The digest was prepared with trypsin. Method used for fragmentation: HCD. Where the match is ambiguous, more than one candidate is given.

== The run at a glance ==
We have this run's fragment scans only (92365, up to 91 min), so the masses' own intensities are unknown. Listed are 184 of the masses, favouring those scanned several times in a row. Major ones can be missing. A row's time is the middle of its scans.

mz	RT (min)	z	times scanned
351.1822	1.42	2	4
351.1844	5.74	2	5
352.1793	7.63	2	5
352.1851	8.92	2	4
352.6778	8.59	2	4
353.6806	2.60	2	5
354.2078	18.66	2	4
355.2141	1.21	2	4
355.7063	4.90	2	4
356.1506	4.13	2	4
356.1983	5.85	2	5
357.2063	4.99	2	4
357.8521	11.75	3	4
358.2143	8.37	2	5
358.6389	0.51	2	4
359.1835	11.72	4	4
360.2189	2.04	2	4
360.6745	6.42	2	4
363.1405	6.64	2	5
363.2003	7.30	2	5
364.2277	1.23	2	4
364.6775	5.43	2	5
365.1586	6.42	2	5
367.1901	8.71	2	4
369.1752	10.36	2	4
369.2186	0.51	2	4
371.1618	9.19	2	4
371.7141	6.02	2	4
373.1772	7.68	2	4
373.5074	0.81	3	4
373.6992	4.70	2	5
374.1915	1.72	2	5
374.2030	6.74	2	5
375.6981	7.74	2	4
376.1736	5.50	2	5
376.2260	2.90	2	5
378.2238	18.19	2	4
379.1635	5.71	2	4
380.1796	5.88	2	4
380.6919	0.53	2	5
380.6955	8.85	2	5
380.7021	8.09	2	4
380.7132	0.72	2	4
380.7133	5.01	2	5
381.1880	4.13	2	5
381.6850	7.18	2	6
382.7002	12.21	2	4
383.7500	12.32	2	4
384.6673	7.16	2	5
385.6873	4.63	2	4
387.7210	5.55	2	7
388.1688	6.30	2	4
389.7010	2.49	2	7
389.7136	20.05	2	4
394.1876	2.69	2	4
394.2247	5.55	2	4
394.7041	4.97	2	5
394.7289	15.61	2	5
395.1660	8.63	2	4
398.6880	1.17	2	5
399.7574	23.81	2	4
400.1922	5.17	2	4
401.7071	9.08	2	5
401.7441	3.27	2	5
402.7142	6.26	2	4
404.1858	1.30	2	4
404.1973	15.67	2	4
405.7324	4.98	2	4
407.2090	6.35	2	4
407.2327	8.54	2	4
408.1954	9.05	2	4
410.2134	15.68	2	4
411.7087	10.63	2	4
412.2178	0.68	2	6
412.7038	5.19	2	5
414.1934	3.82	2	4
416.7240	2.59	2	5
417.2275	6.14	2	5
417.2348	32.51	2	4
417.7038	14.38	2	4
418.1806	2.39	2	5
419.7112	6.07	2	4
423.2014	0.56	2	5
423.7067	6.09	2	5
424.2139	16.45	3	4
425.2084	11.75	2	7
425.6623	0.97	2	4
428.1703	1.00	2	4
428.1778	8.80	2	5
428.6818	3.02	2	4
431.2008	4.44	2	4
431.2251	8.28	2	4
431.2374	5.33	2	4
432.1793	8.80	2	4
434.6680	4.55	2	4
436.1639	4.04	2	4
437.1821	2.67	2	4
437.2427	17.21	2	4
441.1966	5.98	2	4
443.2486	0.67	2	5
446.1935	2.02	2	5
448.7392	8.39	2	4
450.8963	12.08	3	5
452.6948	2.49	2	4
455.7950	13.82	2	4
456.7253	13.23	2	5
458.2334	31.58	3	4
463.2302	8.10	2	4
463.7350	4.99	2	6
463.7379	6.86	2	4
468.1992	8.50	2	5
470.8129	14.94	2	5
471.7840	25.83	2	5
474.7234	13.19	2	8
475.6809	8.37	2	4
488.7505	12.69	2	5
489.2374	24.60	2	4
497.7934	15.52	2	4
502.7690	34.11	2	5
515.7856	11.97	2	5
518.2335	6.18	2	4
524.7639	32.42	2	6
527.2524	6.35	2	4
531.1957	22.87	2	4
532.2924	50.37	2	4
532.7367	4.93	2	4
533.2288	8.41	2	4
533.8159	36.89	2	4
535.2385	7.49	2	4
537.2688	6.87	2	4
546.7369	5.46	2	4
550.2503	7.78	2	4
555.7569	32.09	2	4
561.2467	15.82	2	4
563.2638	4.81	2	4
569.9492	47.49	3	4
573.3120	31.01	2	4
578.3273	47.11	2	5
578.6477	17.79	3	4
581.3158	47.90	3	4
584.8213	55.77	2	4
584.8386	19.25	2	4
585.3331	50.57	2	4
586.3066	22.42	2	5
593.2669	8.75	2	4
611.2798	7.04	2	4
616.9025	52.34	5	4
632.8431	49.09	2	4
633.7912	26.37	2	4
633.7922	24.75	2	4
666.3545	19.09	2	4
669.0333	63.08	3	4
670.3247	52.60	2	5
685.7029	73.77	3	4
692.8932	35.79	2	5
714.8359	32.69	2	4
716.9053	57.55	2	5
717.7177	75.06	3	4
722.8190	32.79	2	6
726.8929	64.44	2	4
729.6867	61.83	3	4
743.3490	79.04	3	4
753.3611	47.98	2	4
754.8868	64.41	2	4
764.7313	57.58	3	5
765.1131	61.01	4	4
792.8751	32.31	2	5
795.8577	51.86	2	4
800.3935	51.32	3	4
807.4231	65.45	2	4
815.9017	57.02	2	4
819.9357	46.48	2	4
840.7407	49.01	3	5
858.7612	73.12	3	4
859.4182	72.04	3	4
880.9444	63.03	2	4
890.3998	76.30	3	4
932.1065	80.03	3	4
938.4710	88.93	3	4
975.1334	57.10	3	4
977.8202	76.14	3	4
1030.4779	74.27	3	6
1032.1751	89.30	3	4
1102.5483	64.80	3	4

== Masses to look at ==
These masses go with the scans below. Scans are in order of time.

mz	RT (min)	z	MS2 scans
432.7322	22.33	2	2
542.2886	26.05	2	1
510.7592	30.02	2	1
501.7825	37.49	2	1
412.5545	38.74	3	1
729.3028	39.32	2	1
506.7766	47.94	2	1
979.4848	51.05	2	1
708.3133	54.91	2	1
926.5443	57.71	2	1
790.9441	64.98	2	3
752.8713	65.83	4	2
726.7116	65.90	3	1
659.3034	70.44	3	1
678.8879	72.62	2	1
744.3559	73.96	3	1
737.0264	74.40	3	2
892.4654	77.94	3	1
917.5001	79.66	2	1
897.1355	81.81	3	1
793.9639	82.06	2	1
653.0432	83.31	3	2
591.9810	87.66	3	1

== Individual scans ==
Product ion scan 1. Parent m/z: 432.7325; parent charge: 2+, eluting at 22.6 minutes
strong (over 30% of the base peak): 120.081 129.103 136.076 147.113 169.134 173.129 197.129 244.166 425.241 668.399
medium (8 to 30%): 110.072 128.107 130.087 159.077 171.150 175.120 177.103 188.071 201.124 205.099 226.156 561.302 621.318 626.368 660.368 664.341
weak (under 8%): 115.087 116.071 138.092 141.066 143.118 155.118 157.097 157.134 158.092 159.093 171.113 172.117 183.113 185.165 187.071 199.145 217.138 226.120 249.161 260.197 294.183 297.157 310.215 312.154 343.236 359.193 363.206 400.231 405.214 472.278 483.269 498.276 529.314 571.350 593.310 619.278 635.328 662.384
Fragment ions: 175.120 -> y1 | 405.214 -> y3 | 660.368 -> y6 | 205.099 -> b2 | 561.302 -> b6 | 158.092 -> y1-17 | 177.103 -> a2 | 120.081 -> immonium F
Suggested sequence: GFVGVTER
Certainty: very likely, 95%

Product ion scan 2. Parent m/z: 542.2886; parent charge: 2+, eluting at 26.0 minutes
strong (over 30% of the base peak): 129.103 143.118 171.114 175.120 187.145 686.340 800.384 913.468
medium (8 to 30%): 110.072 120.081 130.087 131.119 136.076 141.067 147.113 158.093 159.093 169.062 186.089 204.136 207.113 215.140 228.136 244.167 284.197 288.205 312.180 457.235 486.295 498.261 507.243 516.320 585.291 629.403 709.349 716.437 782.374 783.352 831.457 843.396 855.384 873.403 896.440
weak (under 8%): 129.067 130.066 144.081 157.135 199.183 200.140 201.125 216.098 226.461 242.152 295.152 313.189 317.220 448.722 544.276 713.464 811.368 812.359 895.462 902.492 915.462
Fragment ions: 175.120 -> y1 | 312.180 -> y2 | 498.261 -> y3 | 585.291 -> y4 | 686.340 -> y5 | 800.384 -> y6 | 913.468 -> y7 | 457.235 -> y7^2 | 171.114 -> b2 | 284.197 -> b3 | 158.093 -> y1-17 | 295.152 -> y2-17 | 782.374 -> y6-18 | 783.352 -> y6-17 | 895.462 -> y7-18 | 896.440 -> y7-17 | 448.722 -> y7-17^2 | 143.118 -> a2 | 200.140 -> internal LN-28 | 216.098 -> internal NT | 228.136 -> internal LN | 110.072 -> immonium H | 159.093 -> immonium W
Suggested sequence: GILNTSWHR
Certainty: near certain, 99%

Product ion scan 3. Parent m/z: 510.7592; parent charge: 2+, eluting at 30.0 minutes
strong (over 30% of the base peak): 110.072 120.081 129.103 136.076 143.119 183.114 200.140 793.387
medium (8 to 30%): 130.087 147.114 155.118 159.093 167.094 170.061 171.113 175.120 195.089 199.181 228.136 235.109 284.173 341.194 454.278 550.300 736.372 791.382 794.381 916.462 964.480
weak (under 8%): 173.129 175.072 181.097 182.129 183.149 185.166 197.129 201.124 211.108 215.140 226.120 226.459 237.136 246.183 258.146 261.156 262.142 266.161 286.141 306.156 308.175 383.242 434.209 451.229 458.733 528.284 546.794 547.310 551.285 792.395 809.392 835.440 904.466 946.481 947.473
Fragment ions: 175.120 -> y1 | 451.229 -> y3 | 550.300 -> y4 | 736.372 -> y6 | 793.387 -> y7 | 228.136 -> b2 | 434.209 -> y3-17 | 211.108 -> b2-17 | 200.140 -> a2 | 286.141 -> internal GEV | 120.081 -> immonium F
Suggested sequence: NLGGEVFER
Certainty: very likely, 95%

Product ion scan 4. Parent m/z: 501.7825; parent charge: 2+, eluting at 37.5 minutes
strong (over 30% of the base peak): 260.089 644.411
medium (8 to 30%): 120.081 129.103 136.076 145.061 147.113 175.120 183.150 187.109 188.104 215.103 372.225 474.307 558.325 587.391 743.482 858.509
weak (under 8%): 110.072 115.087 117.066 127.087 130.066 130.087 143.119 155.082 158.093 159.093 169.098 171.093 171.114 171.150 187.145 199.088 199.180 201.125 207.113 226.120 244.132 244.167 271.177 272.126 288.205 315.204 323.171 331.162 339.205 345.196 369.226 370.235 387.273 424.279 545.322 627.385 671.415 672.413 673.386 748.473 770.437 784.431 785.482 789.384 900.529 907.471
Fragment ions: 175.120 -> y1 | 288.205 -> y2 | 387.273 -> y3 | 474.307 -> y4 | 587.391 -> y5 | 644.411 -> y6 | 743.482 -> y7 | 858.509 -> y8 | 145.061 -> b2 | 260.089 -> b3 | 158.093 -> y1-17 | 271.177 -> y2-17 | 627.385 -> y6-17 | 117.066 -> a2 | 143.119 -> internal GL-28 | 169.098 -> internal SV-18 | 171.114 -> internal GL | 187.109 -> internal SV | 201.125 -> internal LS | 215.103 -> internal DV | 272.126 -> internal GDV
Suggested sequence: SGDVGLSVLR
Certainty: near certain, 99%

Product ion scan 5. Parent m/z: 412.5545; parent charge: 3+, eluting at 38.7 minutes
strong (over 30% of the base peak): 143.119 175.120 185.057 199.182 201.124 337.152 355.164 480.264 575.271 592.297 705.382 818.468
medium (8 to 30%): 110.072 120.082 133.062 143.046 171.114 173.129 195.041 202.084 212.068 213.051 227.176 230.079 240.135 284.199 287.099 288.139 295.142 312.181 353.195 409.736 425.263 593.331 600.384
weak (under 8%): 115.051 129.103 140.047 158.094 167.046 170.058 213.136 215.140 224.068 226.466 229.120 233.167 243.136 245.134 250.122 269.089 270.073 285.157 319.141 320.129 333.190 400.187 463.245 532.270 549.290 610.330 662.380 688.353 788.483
Fragment ions: nothing assigned
Suggested sequence: unidentified

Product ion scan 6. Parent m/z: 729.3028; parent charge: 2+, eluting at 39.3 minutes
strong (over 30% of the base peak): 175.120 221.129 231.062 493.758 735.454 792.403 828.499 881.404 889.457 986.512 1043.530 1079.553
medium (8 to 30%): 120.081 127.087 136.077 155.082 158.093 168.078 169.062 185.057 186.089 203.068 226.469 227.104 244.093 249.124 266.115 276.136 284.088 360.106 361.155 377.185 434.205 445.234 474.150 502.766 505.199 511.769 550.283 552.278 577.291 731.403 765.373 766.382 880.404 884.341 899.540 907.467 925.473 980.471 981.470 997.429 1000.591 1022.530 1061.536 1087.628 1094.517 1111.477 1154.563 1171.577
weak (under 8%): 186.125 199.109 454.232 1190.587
Fragment ions: nothing assigned
Suggested sequence: unassigned

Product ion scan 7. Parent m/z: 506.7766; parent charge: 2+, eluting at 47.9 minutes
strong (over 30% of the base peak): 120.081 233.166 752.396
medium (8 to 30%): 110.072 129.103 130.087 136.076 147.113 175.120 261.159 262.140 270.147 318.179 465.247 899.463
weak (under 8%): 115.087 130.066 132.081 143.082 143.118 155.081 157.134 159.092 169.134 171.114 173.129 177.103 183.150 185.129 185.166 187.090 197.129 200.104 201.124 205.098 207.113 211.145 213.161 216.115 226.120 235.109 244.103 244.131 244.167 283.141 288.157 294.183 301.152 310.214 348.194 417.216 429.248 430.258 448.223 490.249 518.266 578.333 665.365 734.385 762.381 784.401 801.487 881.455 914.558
Fragment ions: 147.113 -> y1 | 318.179 -> y3 | 465.247 -> y4 | 578.333 -> y5 | 665.365 -> y6 | 899.463 -> y8 | 261.159 -> b2 | 348.194 -> b3 | 752.396 -> b7 | 129.103 -> y1-18 | 130.087 -> y1-17 | 244.131 -> y2-17 | 301.152 -> y3-17 | 448.223 -> y4-17 | 881.455 -> y8-18 | 417.216 -> b4-18 | 734.385 -> b7-18 | 233.166 -> a2 | 173.129 -> internal SL-28 | 177.103 -> internal FG-28 | 201.124 -> internal SL | 205.098 -> internal FG | 207.113 -> internal FS-28 | 235.109 -> internal FS | 270.147 -> internal SSL-18 | 288.157 -> internal SSL | 120.081 -> immonium F
Suggested sequence: LFSSLFGNK
Certainty: near certain, 99%

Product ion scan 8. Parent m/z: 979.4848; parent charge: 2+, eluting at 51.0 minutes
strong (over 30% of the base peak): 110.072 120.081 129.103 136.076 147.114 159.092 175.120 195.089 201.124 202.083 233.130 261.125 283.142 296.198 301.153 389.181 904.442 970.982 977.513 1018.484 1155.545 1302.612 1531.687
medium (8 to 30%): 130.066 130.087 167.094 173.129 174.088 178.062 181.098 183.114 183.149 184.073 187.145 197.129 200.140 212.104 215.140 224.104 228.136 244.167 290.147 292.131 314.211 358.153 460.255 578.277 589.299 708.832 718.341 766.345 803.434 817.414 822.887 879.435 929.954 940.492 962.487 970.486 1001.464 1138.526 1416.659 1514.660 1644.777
Fragment ions: 175.120 -> y1 | 290.147 -> y2 | 460.255 -> y4 | 589.299 -> y5 | 718.341 -> y6 | 817.414 -> y7 | 904.442 -> y8 | 1018.484 -> y9 | 1155.545 -> y10 | 578.277 -> y10^2 | 1302.612 -> y11 | 1416.659 -> y12 | 708.832 -> y12^2 | 1531.687 -> y13 | 766.345 -> y13^2 | 1644.777 -> y14 | 822.887 -> y14^2 | 879.435 -> y15^2 | 929.954 -> y16^2 | 201.124 -> b2 | 314.211 -> b3 | 803.434 -> b7 | 940.492 -> b8 | 1001.464 -> y9-17 | 1138.526 -> y10-17 | 1514.660 -> y13-17 | 183.114 -> b2-18 | 296.198 -> b3-18 | 173.129 -> a2 | 970.486 -> precursor-18^2 | 970.982 -> precursor-17^2 | 174.088 -> internal NS-28 | 184.073 -> internal NS-18 | 187.145 -> internal TI-28 | 197.129 -> internal TI-18 | 202.083 -> internal NS | 215.140 -> internal TI | 283.142 -> internal NSV-18 | 301.153 -> internal NSV | 110.072 -> immonium H | 120.081 -> immonium F
Suggested sequence: VTIIDNFHNSVEEAVDR
Certainty: near certain, 99%

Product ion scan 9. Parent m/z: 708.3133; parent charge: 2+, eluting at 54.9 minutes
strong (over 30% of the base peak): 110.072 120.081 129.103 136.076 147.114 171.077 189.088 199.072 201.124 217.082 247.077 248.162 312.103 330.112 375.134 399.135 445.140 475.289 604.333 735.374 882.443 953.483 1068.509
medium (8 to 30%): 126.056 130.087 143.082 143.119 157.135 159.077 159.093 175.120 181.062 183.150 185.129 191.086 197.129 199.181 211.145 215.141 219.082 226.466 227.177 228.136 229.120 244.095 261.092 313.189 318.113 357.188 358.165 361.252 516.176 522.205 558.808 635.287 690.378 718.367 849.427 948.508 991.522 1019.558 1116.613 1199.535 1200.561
Fragment ions: 147.114 -> y1 | 248.162 -> y2 | 475.289 -> y4 | 604.333 -> y5 | 735.374 -> y6 | 882.443 -> y7 | 953.483 -> y8 | 1068.509 -> y9 | 217.082 -> b2 | 129.103 -> y1-18 | 130.087 -> y1-17 | 635.287 -> y11-17^2 | 199.072 -> b2-18 | 330.112 -> b3-18 | 445.140 -> b4-18 | 516.176 -> b5-18 | 189.088 -> a2 | 191.086 -> internal SM-28 | 197.129 -> internal IT-18 | 215.141 -> internal IT | 219.082 -> internal SM | 228.136 -> internal NI | 244.095 -> internal EN | 247.077 -> internal MD | 261.092 -> internal ME | 318.113 -> internal MDA | 375.134 -> internal MEN | 522.205 -> internal FMEN | 120.081 -> immonium F
Suggested sequence: ESMDAFMENITK
Certainty: near certain, 99%

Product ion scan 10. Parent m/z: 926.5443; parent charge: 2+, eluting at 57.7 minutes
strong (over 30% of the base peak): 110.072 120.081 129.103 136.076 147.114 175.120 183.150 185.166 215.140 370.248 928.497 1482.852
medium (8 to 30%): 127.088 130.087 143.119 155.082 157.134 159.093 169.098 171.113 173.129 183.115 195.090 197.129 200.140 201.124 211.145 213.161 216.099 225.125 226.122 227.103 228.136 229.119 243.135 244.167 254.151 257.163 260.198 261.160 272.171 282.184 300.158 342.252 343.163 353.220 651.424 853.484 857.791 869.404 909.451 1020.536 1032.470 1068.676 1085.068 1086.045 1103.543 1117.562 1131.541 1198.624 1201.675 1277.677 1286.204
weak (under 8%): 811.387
Fragment ions: 147.114 -> y1 | 260.198 -> y2 | 1201.675 -> y11 | 1482.852 -> y14 | 257.163 -> b3 | 370.248 -> b4 | 651.424 -> b7 | 129.103 -> y1-18 | 130.087 -> y1-17 | 169.098 -> b2-17 | 353.220 -> b4-17 | 342.252 -> a4
Suggested sequence: KGAIPALPTESEALTLLK
Certainty: very likely, 90%

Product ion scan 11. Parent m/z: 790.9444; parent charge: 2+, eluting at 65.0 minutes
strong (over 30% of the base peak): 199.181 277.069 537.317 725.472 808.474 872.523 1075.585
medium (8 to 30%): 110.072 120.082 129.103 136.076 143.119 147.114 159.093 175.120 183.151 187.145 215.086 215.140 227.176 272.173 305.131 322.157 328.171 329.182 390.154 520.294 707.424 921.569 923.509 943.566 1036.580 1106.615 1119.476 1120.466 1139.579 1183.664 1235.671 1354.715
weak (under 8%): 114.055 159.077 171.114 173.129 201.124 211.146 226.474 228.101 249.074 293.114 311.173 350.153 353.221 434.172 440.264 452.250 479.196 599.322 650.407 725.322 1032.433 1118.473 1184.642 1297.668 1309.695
Fragment ions: 175.120 -> y1 | 272.173 -> y2 | 440.264 -> y4 | 537.317 -> y5 | 650.407 -> y6 | 707.424 -> y7 | 808.474 -> y8 | 921.569 -> y9 | 1036.580 -> y10 | 1183.664 -> y11 | 1354.715 -> y13 | 227.176 -> b2 | 520.294 -> y5-17 | 199.181 -> a2 | 434.172 -> internal GNFD | 120.082 -> immonium F
Suggested sequence: LLGNFDLTGIPPAPR
Certainty: near certain, 99%
Apparently also in the isolation window: SALGLSEGGPLFGFTK (2+), giving 147.114 -> y1 | 159.077 -> b2 | 329.182 -> b4 | 452.250 -> y4 | 599.322 -> y5 | 923.509 -> y9 | 1139.579 -> y11

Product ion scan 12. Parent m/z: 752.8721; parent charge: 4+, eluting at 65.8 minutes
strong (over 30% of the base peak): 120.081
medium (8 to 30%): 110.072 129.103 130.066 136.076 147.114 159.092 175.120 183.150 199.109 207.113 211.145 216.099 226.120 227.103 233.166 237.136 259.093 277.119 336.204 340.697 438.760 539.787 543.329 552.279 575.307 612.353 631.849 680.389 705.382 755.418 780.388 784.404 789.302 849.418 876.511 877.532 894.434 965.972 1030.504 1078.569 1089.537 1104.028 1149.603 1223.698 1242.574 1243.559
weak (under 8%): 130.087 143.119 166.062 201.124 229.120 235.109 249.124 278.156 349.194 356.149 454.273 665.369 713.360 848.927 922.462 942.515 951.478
Fragment ions: 175.120 -> y1 | 543.329 -> y5 | 680.389 -> y6 | 340.697 -> y6^2 | 876.511 -> y8 | 438.760 -> y8^2 | 1078.569 -> y10 | 539.787 -> y10^2 | 1149.603 -> y11 | 575.307 -> y11^2 | 631.849 -> y12^2 | 705.382 -> y13^2 | 922.462 -> y25^3 | 454.273 -> b4 | 1242.574 -> b11 | 965.972 -> b17^2 | 226.120 -> b2-18 | 227.103 -> b2-17 | 894.434 -> b8-17 | 183.150 -> internal PL-28 | 199.109 -> internal PT | 201.124 -> internal VE-28 | 211.145 -> internal PL | 229.120 -> internal VE | 237.136 -> internal VH | 249.124 -> internal EF-28 | 259.093 -> internal EE | 277.119 -> internal EF | 110.072 -> immonium H | 120.081 -> immonium F | 159.092 -> immonium W
Suggested sequence: DKPLPSWSESDVEEFIASDPVHGPTLR
Certainty: very likely, 90%

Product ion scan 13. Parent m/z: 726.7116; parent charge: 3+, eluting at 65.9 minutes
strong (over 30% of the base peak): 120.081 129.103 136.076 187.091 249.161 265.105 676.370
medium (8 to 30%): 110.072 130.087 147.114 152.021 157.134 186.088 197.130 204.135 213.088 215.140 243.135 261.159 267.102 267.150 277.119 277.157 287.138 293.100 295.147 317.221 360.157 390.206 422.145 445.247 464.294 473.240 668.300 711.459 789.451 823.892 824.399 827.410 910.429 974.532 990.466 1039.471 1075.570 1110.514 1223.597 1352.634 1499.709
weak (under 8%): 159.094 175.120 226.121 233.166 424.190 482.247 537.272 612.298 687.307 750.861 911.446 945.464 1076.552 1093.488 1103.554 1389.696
Fragment ions: 147.114 -> y1 | 204.135 -> y2 | 317.221 -> y3 | 464.294 -> y4 | 676.370 -> y6 | 789.451 -> y7 | 974.532 -> y9 | 1075.570 -> y10 | 277.157 -> b2 | 827.410 -> b7 | 990.466 -> b8 | 1103.554 -> b9 | 1389.696 -> b12 | 129.103 -> y1-18 | 130.087 -> y1-17 | 249.161 -> a2 | 287.138 -> internal TGQ | 360.157 -> internal PDF | 473.240 -> internal IPDF | 110.072 -> immonium H | 120.081 -> immonium F | 136.076 -> immonium Y
Suggested sequence: YLELGHNYLTGQIPDFLGK
Certainty: near certain, 99%

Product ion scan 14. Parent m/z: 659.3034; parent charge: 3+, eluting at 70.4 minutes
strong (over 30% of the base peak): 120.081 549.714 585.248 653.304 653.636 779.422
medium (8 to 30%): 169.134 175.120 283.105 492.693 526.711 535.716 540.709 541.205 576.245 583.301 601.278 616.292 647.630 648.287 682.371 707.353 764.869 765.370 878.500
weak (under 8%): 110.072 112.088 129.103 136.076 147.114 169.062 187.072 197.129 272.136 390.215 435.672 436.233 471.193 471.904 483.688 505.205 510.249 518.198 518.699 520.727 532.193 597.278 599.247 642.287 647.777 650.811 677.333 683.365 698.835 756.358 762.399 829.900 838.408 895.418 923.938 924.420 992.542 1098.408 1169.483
Fragment ions: nothing assigned
Suggested sequence: unassigned

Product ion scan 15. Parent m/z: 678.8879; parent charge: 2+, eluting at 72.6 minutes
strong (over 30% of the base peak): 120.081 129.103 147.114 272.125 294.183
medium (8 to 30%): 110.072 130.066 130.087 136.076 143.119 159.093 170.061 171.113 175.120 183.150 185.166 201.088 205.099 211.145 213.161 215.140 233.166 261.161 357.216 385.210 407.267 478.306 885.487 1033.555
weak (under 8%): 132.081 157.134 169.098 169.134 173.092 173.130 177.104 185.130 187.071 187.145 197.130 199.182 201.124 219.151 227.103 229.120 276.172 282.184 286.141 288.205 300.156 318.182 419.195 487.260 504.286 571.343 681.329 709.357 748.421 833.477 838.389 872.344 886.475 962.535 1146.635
Fragment ions: 175.120 -> y1 | 288.205 -> y2 | 571.343 -> y4 | 833.477 -> y6 | 962.535 -> y7 | 1033.555 -> y8 | 1146.635 -> y9 | 211.145 -> b2 | 183.150 -> a2 | 136.076 -> immonium Y | 159.093 -> immonium W
Suggested sequence: LPLAEYVPWLR
Certainty: likely, 75%

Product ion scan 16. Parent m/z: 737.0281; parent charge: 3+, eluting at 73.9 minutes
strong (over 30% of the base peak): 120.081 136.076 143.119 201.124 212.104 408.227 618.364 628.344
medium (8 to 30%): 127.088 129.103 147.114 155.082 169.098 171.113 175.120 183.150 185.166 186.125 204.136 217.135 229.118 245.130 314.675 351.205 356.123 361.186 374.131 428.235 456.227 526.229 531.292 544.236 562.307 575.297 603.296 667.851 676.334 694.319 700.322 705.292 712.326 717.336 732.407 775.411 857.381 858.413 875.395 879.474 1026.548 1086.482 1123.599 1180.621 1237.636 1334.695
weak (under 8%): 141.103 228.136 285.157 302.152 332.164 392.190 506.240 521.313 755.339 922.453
Fragment ions: 147.114 -> y1 | 204.136 -> y2 | 351.205 -> y3 | 408.227 -> y4 | 521.313 -> y5 | 618.364 -> y6 | 732.407 -> y7 | 879.474 -> y8 | 1026.548 -> y9 | 1123.599 -> y10 | 562.307 -> y10^2 | 1180.621 -> y11 | 1237.636 -> y12 | 1334.695 -> y13 | 667.851 -> y13^2 | 171.113 -> b2 | 228.136 -> b3 | 285.157 -> b4 | 544.236 -> b7 | 712.326 -> b9 | 875.395 -> b10 | 1086.482 -> b13 | 129.103 -> y1-18 | 186.125 -> y2-18 | 526.229 -> b7-18 | 694.319 -> b9-18 | 857.381 -> b10-18 | 143.119 -> a2 | 127.088 -> internal PG-28 | 141.103 -> internal PA-28 | 155.082 -> internal PG | 169.098 -> internal PA | 212.104 -> internal NP | 217.135 -> internal PF-28 | 245.130 -> internal PF | 302.152 -> internal GPF | 332.164 -> internal PAY | 456.227 -> internal PGGPF | 506.240 -> internal PFFN | 603.296 -> internal PFFNP | 120.081 -> immonium F | 136.076 -> immonium Y
Suggested sequence: GLGGSGDPAYPGGPFFNPLGFGK
Certainty: near certain, 99%

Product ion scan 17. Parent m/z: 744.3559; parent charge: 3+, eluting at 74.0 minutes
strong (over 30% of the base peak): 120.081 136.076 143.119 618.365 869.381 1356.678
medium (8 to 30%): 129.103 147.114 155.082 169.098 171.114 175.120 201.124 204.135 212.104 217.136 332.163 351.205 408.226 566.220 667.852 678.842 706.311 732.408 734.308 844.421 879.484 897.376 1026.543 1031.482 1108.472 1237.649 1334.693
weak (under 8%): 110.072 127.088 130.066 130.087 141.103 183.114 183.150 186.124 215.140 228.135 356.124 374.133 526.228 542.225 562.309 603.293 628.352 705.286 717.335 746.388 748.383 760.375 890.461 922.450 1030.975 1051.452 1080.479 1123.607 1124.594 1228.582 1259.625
Against scan 16, this peptide measures about 21.98 Da heavier. Shared peaks include scan 16's y7, y8, y9, y10, y10^2, y12, y13 and y13^2. Shifted by that mass: that scan's b7 to 566.220, b9 to 734.308, b10 to 897.376, b13 to 1108.472.
Fragment ions: 147.114 -> y1 | 204.135 -> y2 | 351.205 -> y3 | 408.226 -> y4 | 618.365 -> y6 | 732.408 -> y7 | 879.484 -> y8 | 1026.543 -> y9 | 1123.607 -> y10 | 562.309 -> y10^2 | 1237.649 -> y12 | 1334.693 -> y13 | 667.852 -> y13^2 | 1030.975 -> y21^2 | 171.114 -> b2 | 228.135 -> b3 | 566.220 -> b7 | 734.308 -> b9 | 897.376 -> b10 | 1051.452 -> b12 | 1108.472 -> b13 | 129.103 -> y1-18 | 130.087 -> y1-17 | 186.124 -> y2-18 | 143.119 -> a2 | 869.381 -> a10 | 1080.479 -> a13 | 127.088 -> internal PG-28 | 141.103 -> internal PA-28 | 155.082 -> internal PG | 169.098 -> internal PA | 212.104 -> internal NP | 332.163 -> internal PAY | 603.293 -> internal PFFNP | 120.081 -> immonium F | 136.076 -> immonium Y | 1031.482 -> y21^2 13C
Suggested sequence: GLGGSGDPAYPGGPFFNPLGFGK + a sodium ion in place of a proton (+21.982 Da) (site open)
Certainty: very likely, 90%

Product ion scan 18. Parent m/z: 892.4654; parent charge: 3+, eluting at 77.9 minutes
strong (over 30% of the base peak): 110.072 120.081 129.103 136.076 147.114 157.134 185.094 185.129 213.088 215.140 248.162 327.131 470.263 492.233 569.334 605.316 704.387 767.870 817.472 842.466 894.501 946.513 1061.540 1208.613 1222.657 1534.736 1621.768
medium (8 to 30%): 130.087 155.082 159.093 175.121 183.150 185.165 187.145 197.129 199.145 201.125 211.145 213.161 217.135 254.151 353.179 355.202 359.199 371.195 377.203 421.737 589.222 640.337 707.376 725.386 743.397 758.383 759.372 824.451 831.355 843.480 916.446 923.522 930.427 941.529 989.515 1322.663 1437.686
Fragment ions: 147.114 -> y1 | 248.162 -> y2 | 377.203 -> y3 | 492.233 -> y4 | 605.316 -> y5 | 704.387 -> y6 | 817.472 -> y7 | 946.513 -> y8 | 1061.540 -> y9 | 1208.613 -> y10 | 1322.663 -> y11 | 1437.686 -> y12 | 1534.736 -> y13 | 767.870 -> y13^2 | 1621.768 -> y14 | 185.129 -> b2 | 470.263 -> b5 | 743.397 -> b8 | 842.466 -> b9 | 941.529 -> b10 | 129.103 -> y1-18 | 130.087 -> y1-17 | 254.151 -> b3-18 | 355.202 -> b4-18 | 725.386 -> b8-18 | 824.451 -> b9-18 | 923.522 -> b10-18 | 157.134 -> a2 | 185.094 -> internal PS | 185.165 -> internal VL-28 | 199.145 -> internal VV | 201.125 -> internal LS | 213.088 -> internal PD | 213.161 -> internal VL | 327.131 -> internal PDN | 371.195 -> internal PSSV | 569.334 -> internal PSSVVV | 120.081 -> immonium F
Suggested sequence: IASTPSSVVVLSPDNFDEIVLDETK
Certainty: toss-up, 45%
Other possibilities: LASTPSSVVVLSPDNFDEIVLDETK [toss-up, 45%]

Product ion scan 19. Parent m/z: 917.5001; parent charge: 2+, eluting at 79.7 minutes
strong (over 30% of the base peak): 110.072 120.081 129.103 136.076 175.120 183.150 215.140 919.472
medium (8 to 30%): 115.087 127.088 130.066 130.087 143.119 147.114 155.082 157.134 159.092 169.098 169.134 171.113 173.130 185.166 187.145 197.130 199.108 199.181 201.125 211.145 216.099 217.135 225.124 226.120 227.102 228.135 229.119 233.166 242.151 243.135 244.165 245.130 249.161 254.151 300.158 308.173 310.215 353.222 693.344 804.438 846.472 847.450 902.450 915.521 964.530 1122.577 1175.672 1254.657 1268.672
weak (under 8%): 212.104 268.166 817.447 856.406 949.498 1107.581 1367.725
Fragment ions: 175.120 -> y1 | 846.472 -> y8 | 1107.581 -> y10 | 1254.657 -> y11 | 1367.725 -> y12 | 155.082 -> b2 | 226.120 -> b3 | 127.088 -> a2 | 120.081 -> immonium F
Suggested sequence: GPAIQLFNFAEAISISR
Certainty: very likely, 90%

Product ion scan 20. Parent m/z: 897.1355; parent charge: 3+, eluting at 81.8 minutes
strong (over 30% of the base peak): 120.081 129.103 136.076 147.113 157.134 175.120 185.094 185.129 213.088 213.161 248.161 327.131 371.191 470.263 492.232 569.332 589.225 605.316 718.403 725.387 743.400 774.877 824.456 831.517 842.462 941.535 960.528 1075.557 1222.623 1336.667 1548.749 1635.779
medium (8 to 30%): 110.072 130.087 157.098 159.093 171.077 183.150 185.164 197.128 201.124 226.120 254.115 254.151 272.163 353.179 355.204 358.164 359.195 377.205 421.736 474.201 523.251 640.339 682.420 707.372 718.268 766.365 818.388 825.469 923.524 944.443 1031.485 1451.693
Fragment ions: 147.113 -> y1 | 248.161 -> y2 | 377.205 -> y3 | 492.232 -> y4 | 605.316 -> y5 | 960.528 -> y8 | 1075.557 -> y9 | 1222.623 -> y10 | 1336.667 -> y11 | 1451.693 -> y12 | 1548.749 -> y13 | 774.877 -> y13^2 | 1635.779 -> y14 | 818.388 -> y14^2 | 185.129 -> b2 | 272.163 -> b3 | 470.263 -> b5 | 743.400 -> b8 | 842.462 -> b9 | 941.535 -> b10 | 129.103 -> y1-18 | 130.087 -> y1-17 | 359.195 -> y3-18 | 766.365 -> y13-17^2 | 254.151 -> b3-18 | 725.387 -> b8-18 | 824.456 -> b9-18 | 923.524 -> b10-18 | 157.134 -> a2 | 157.098 -> internal PS-28 | 185.094 -> internal PS | 185.164 -> internal VL-28 | 201.124 -> internal LS | 213.088 -> internal PD | 213.161 -> internal VL | 327.131 -> internal PDN | 358.164 -> internal LDE | 371.191 -> internal PSSV | 474.201 -> internal PDNF | 569.332 -> internal PSSVVV | 589.225 -> internal PDNFD | 120.081 -> immonium F
Suggested sequence: LASTPSSVVVLSPDNFDE(+14.02)IVLDETK
Certainty: very likely, 85%

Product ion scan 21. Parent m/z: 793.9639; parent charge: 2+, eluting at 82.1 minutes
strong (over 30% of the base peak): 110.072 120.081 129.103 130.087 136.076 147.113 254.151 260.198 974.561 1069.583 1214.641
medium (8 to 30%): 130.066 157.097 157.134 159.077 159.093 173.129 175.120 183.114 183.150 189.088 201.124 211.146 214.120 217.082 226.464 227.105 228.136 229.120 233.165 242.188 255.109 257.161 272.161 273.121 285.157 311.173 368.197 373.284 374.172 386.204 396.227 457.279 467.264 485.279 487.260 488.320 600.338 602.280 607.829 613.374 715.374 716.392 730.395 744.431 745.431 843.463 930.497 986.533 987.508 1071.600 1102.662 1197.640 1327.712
Fragment ions: 147.113 -> y1 | 260.198 -> y2 | 373.284 -> y3 | 974.561 -> y8 | 1102.662 -> y9 | 744.431 -> y14^2 | 157.097 -> b2 | 214.120 -> b3 | 285.157 -> b4 | 485.279 -> b6 | 613.374 -> b7 | 986.533 -> b10 | 1214.641 -> b12 | 607.829 -> b12^2 | 1327.712 -> b13 | 130.087 -> y1-17 | 242.188 -> y2-18 | 467.264 -> b6-18 | 129.103 -> a2 | 257.161 -> a4 | 457.279 -> a6 | 159.077 -> internal AS | 173.129 -> internal SL-28 | 183.114 -> internal SL-18 | 201.124 -> internal SL | 227.105 -> internal PE | 229.120 -> internal ID | 254.151 -> internal ASL-18 | 272.161 -> internal ASL | 273.121 -> internal GGAS | 374.172 -> internal PEF | 487.260 -> internal PEFI | 602.280 -> internal PEFID | 715.374 -> internal PEFIDI | 120.081 -> immonium F
Suggested sequence: VGGASLKPEFIDIIK
Certainty: near certain, 99%

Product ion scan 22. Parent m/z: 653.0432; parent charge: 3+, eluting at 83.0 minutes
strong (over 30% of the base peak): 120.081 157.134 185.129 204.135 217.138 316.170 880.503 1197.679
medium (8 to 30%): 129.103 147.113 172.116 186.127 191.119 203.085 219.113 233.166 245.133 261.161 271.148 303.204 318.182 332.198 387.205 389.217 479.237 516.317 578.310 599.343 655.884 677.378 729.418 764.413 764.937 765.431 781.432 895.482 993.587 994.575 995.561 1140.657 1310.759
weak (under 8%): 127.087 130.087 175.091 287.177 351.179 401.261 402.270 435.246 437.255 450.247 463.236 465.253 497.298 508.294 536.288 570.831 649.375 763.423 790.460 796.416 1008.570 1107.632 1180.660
Fragment ions: 147.113 -> y1 | 204.135 -> y2 | 303.204 -> y3 | 402.270 -> y4 | 516.317 -> y5 | 781.432 -> y7 | 880.503 -> y8 | 993.587 -> y9 | 497.298 -> y9^2 | 1140.657 -> y10 | 570.831 -> y10^2 | 1197.679 -> y11 | 599.343 -> y11^2 | 1310.759 -> y12 | 655.884 -> y12^2 | 729.418 -> y13^2 | 764.937 -> y14^2 | 185.129 -> b2 | 316.170 -> b3 | 129.103 -> y1-18 | 130.087 -> y1-17 | 764.413 -> y7-17 | 1180.660 -> y11-17 | 157.134 -> a2 | 175.091 -> internal AM-28 | 191.119 -> internal AF-28 | 203.085 -> internal AM | 217.138 -> internal ML-28 | 219.113 -> internal AF | 233.166 -> internal FL-28 | 245.133 -> internal ML | 261.161 -> internal FL | 318.182 -> internal FLG | 332.198 -> internal LAF | 351.179 -> internal HNV | 387.205 -> internal AMLA | 389.217 -> internal AFLG | 450.247 -> internal HNVV | 463.236 -> internal MLAF | 465.253 -> internal FLGF | 479.237 -> internal VQHN | 120.081 -> immonium F
Suggested sequence: LAMLAFLGFIVQHNVVGK
Certainty: near certain, 99%

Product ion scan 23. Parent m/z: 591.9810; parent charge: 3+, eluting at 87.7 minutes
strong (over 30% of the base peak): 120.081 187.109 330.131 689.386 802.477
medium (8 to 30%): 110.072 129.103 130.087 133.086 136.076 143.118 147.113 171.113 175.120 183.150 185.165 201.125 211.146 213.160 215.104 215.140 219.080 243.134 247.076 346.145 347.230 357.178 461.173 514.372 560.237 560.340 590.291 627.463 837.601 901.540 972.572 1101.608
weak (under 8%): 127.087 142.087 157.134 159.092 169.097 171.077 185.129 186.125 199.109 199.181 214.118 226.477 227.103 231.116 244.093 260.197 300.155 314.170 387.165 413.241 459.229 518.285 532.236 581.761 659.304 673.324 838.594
Fragment ions: 147.113 -> y1 | 260.197 -> y2 | 347.230 -> y3 | 560.340 -> y5 | 689.386 -> y6 | 802.477 -> y7 | 901.540 -> y8 | 972.572 -> y9 | 1101.608 -> y10 | 215.104 -> b2 | 330.131 -> b3 | 461.173 -> b4 | 560.237 -> b5 | 673.324 -> b6 | 129.103 -> y1-18 | 130.087 -> y1-17 | 215.140 -> y4-17^2 | 187.109 -> a2 | 143.118 -> internal AV-28 | 171.113 -> internal AV | 185.165 -> internal VI-28 | 186.125 -> internal NV-28 | 201.125 -> internal SL | 213.160 -> internal VI | 214.118 -> internal NV | 219.080 -> internal DM-28 | 231.116 -> internal MV | 243.134 -> internal IE | 244.093 -> internal EN | 247.076 -> internal DM | 300.155 -> internal EAV | 314.170 -> internal IEA | 346.145 -> internal VDM | 357.178 -> internal IEN | 413.241 -> internal VIEA | 459.229 -> internal DMVI
Suggested sequence: DVDMVIEAVIENVSLK
Certainty: near certain, 99%

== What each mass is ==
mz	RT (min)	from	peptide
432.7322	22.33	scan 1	GFVGVTER
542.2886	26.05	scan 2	GILNTSWHR
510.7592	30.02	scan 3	NLGGEVFER
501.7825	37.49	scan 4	SGDVGLSVLR
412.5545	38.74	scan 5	not assigned
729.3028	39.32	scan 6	not assigned
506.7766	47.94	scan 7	LFSSLFGNK
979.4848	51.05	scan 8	VTIIDNFHNSVEEAVDR
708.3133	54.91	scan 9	ESMDAFMENITK
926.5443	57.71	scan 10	KGAIPALPTESEALTLLK
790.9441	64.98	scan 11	LLGNFDLTGIPPAPR
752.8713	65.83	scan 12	DKPLPSWSESDVEEFIASDPVHGPTLR
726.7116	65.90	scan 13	YLELGHNYLTGQIPDFLGK
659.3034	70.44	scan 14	not assigned
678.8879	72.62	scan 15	LPLAEYVPWLR (uncertain)
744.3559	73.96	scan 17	GLGGSGDPAYPGGPFFNPLGFGK with a sodium ion in place of a proton (+21.982 Da) (unlocalised)
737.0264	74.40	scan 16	GLGGSGDPAYPGGPFFNPLGFGK
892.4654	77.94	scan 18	IASTPSSVVVLSPDNFDEIVLDETK (I or L uncertain)
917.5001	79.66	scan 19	GPAIQLFNFAEAISISR
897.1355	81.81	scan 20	LASTPSSVVVLSPDNFDE(+14.02)IVLDETK
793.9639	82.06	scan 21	VGGASLKPEFIDIIK
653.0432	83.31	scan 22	LAMLAFLGFIVQHNVVGK
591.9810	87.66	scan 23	DVDMVIEAVIENVSLK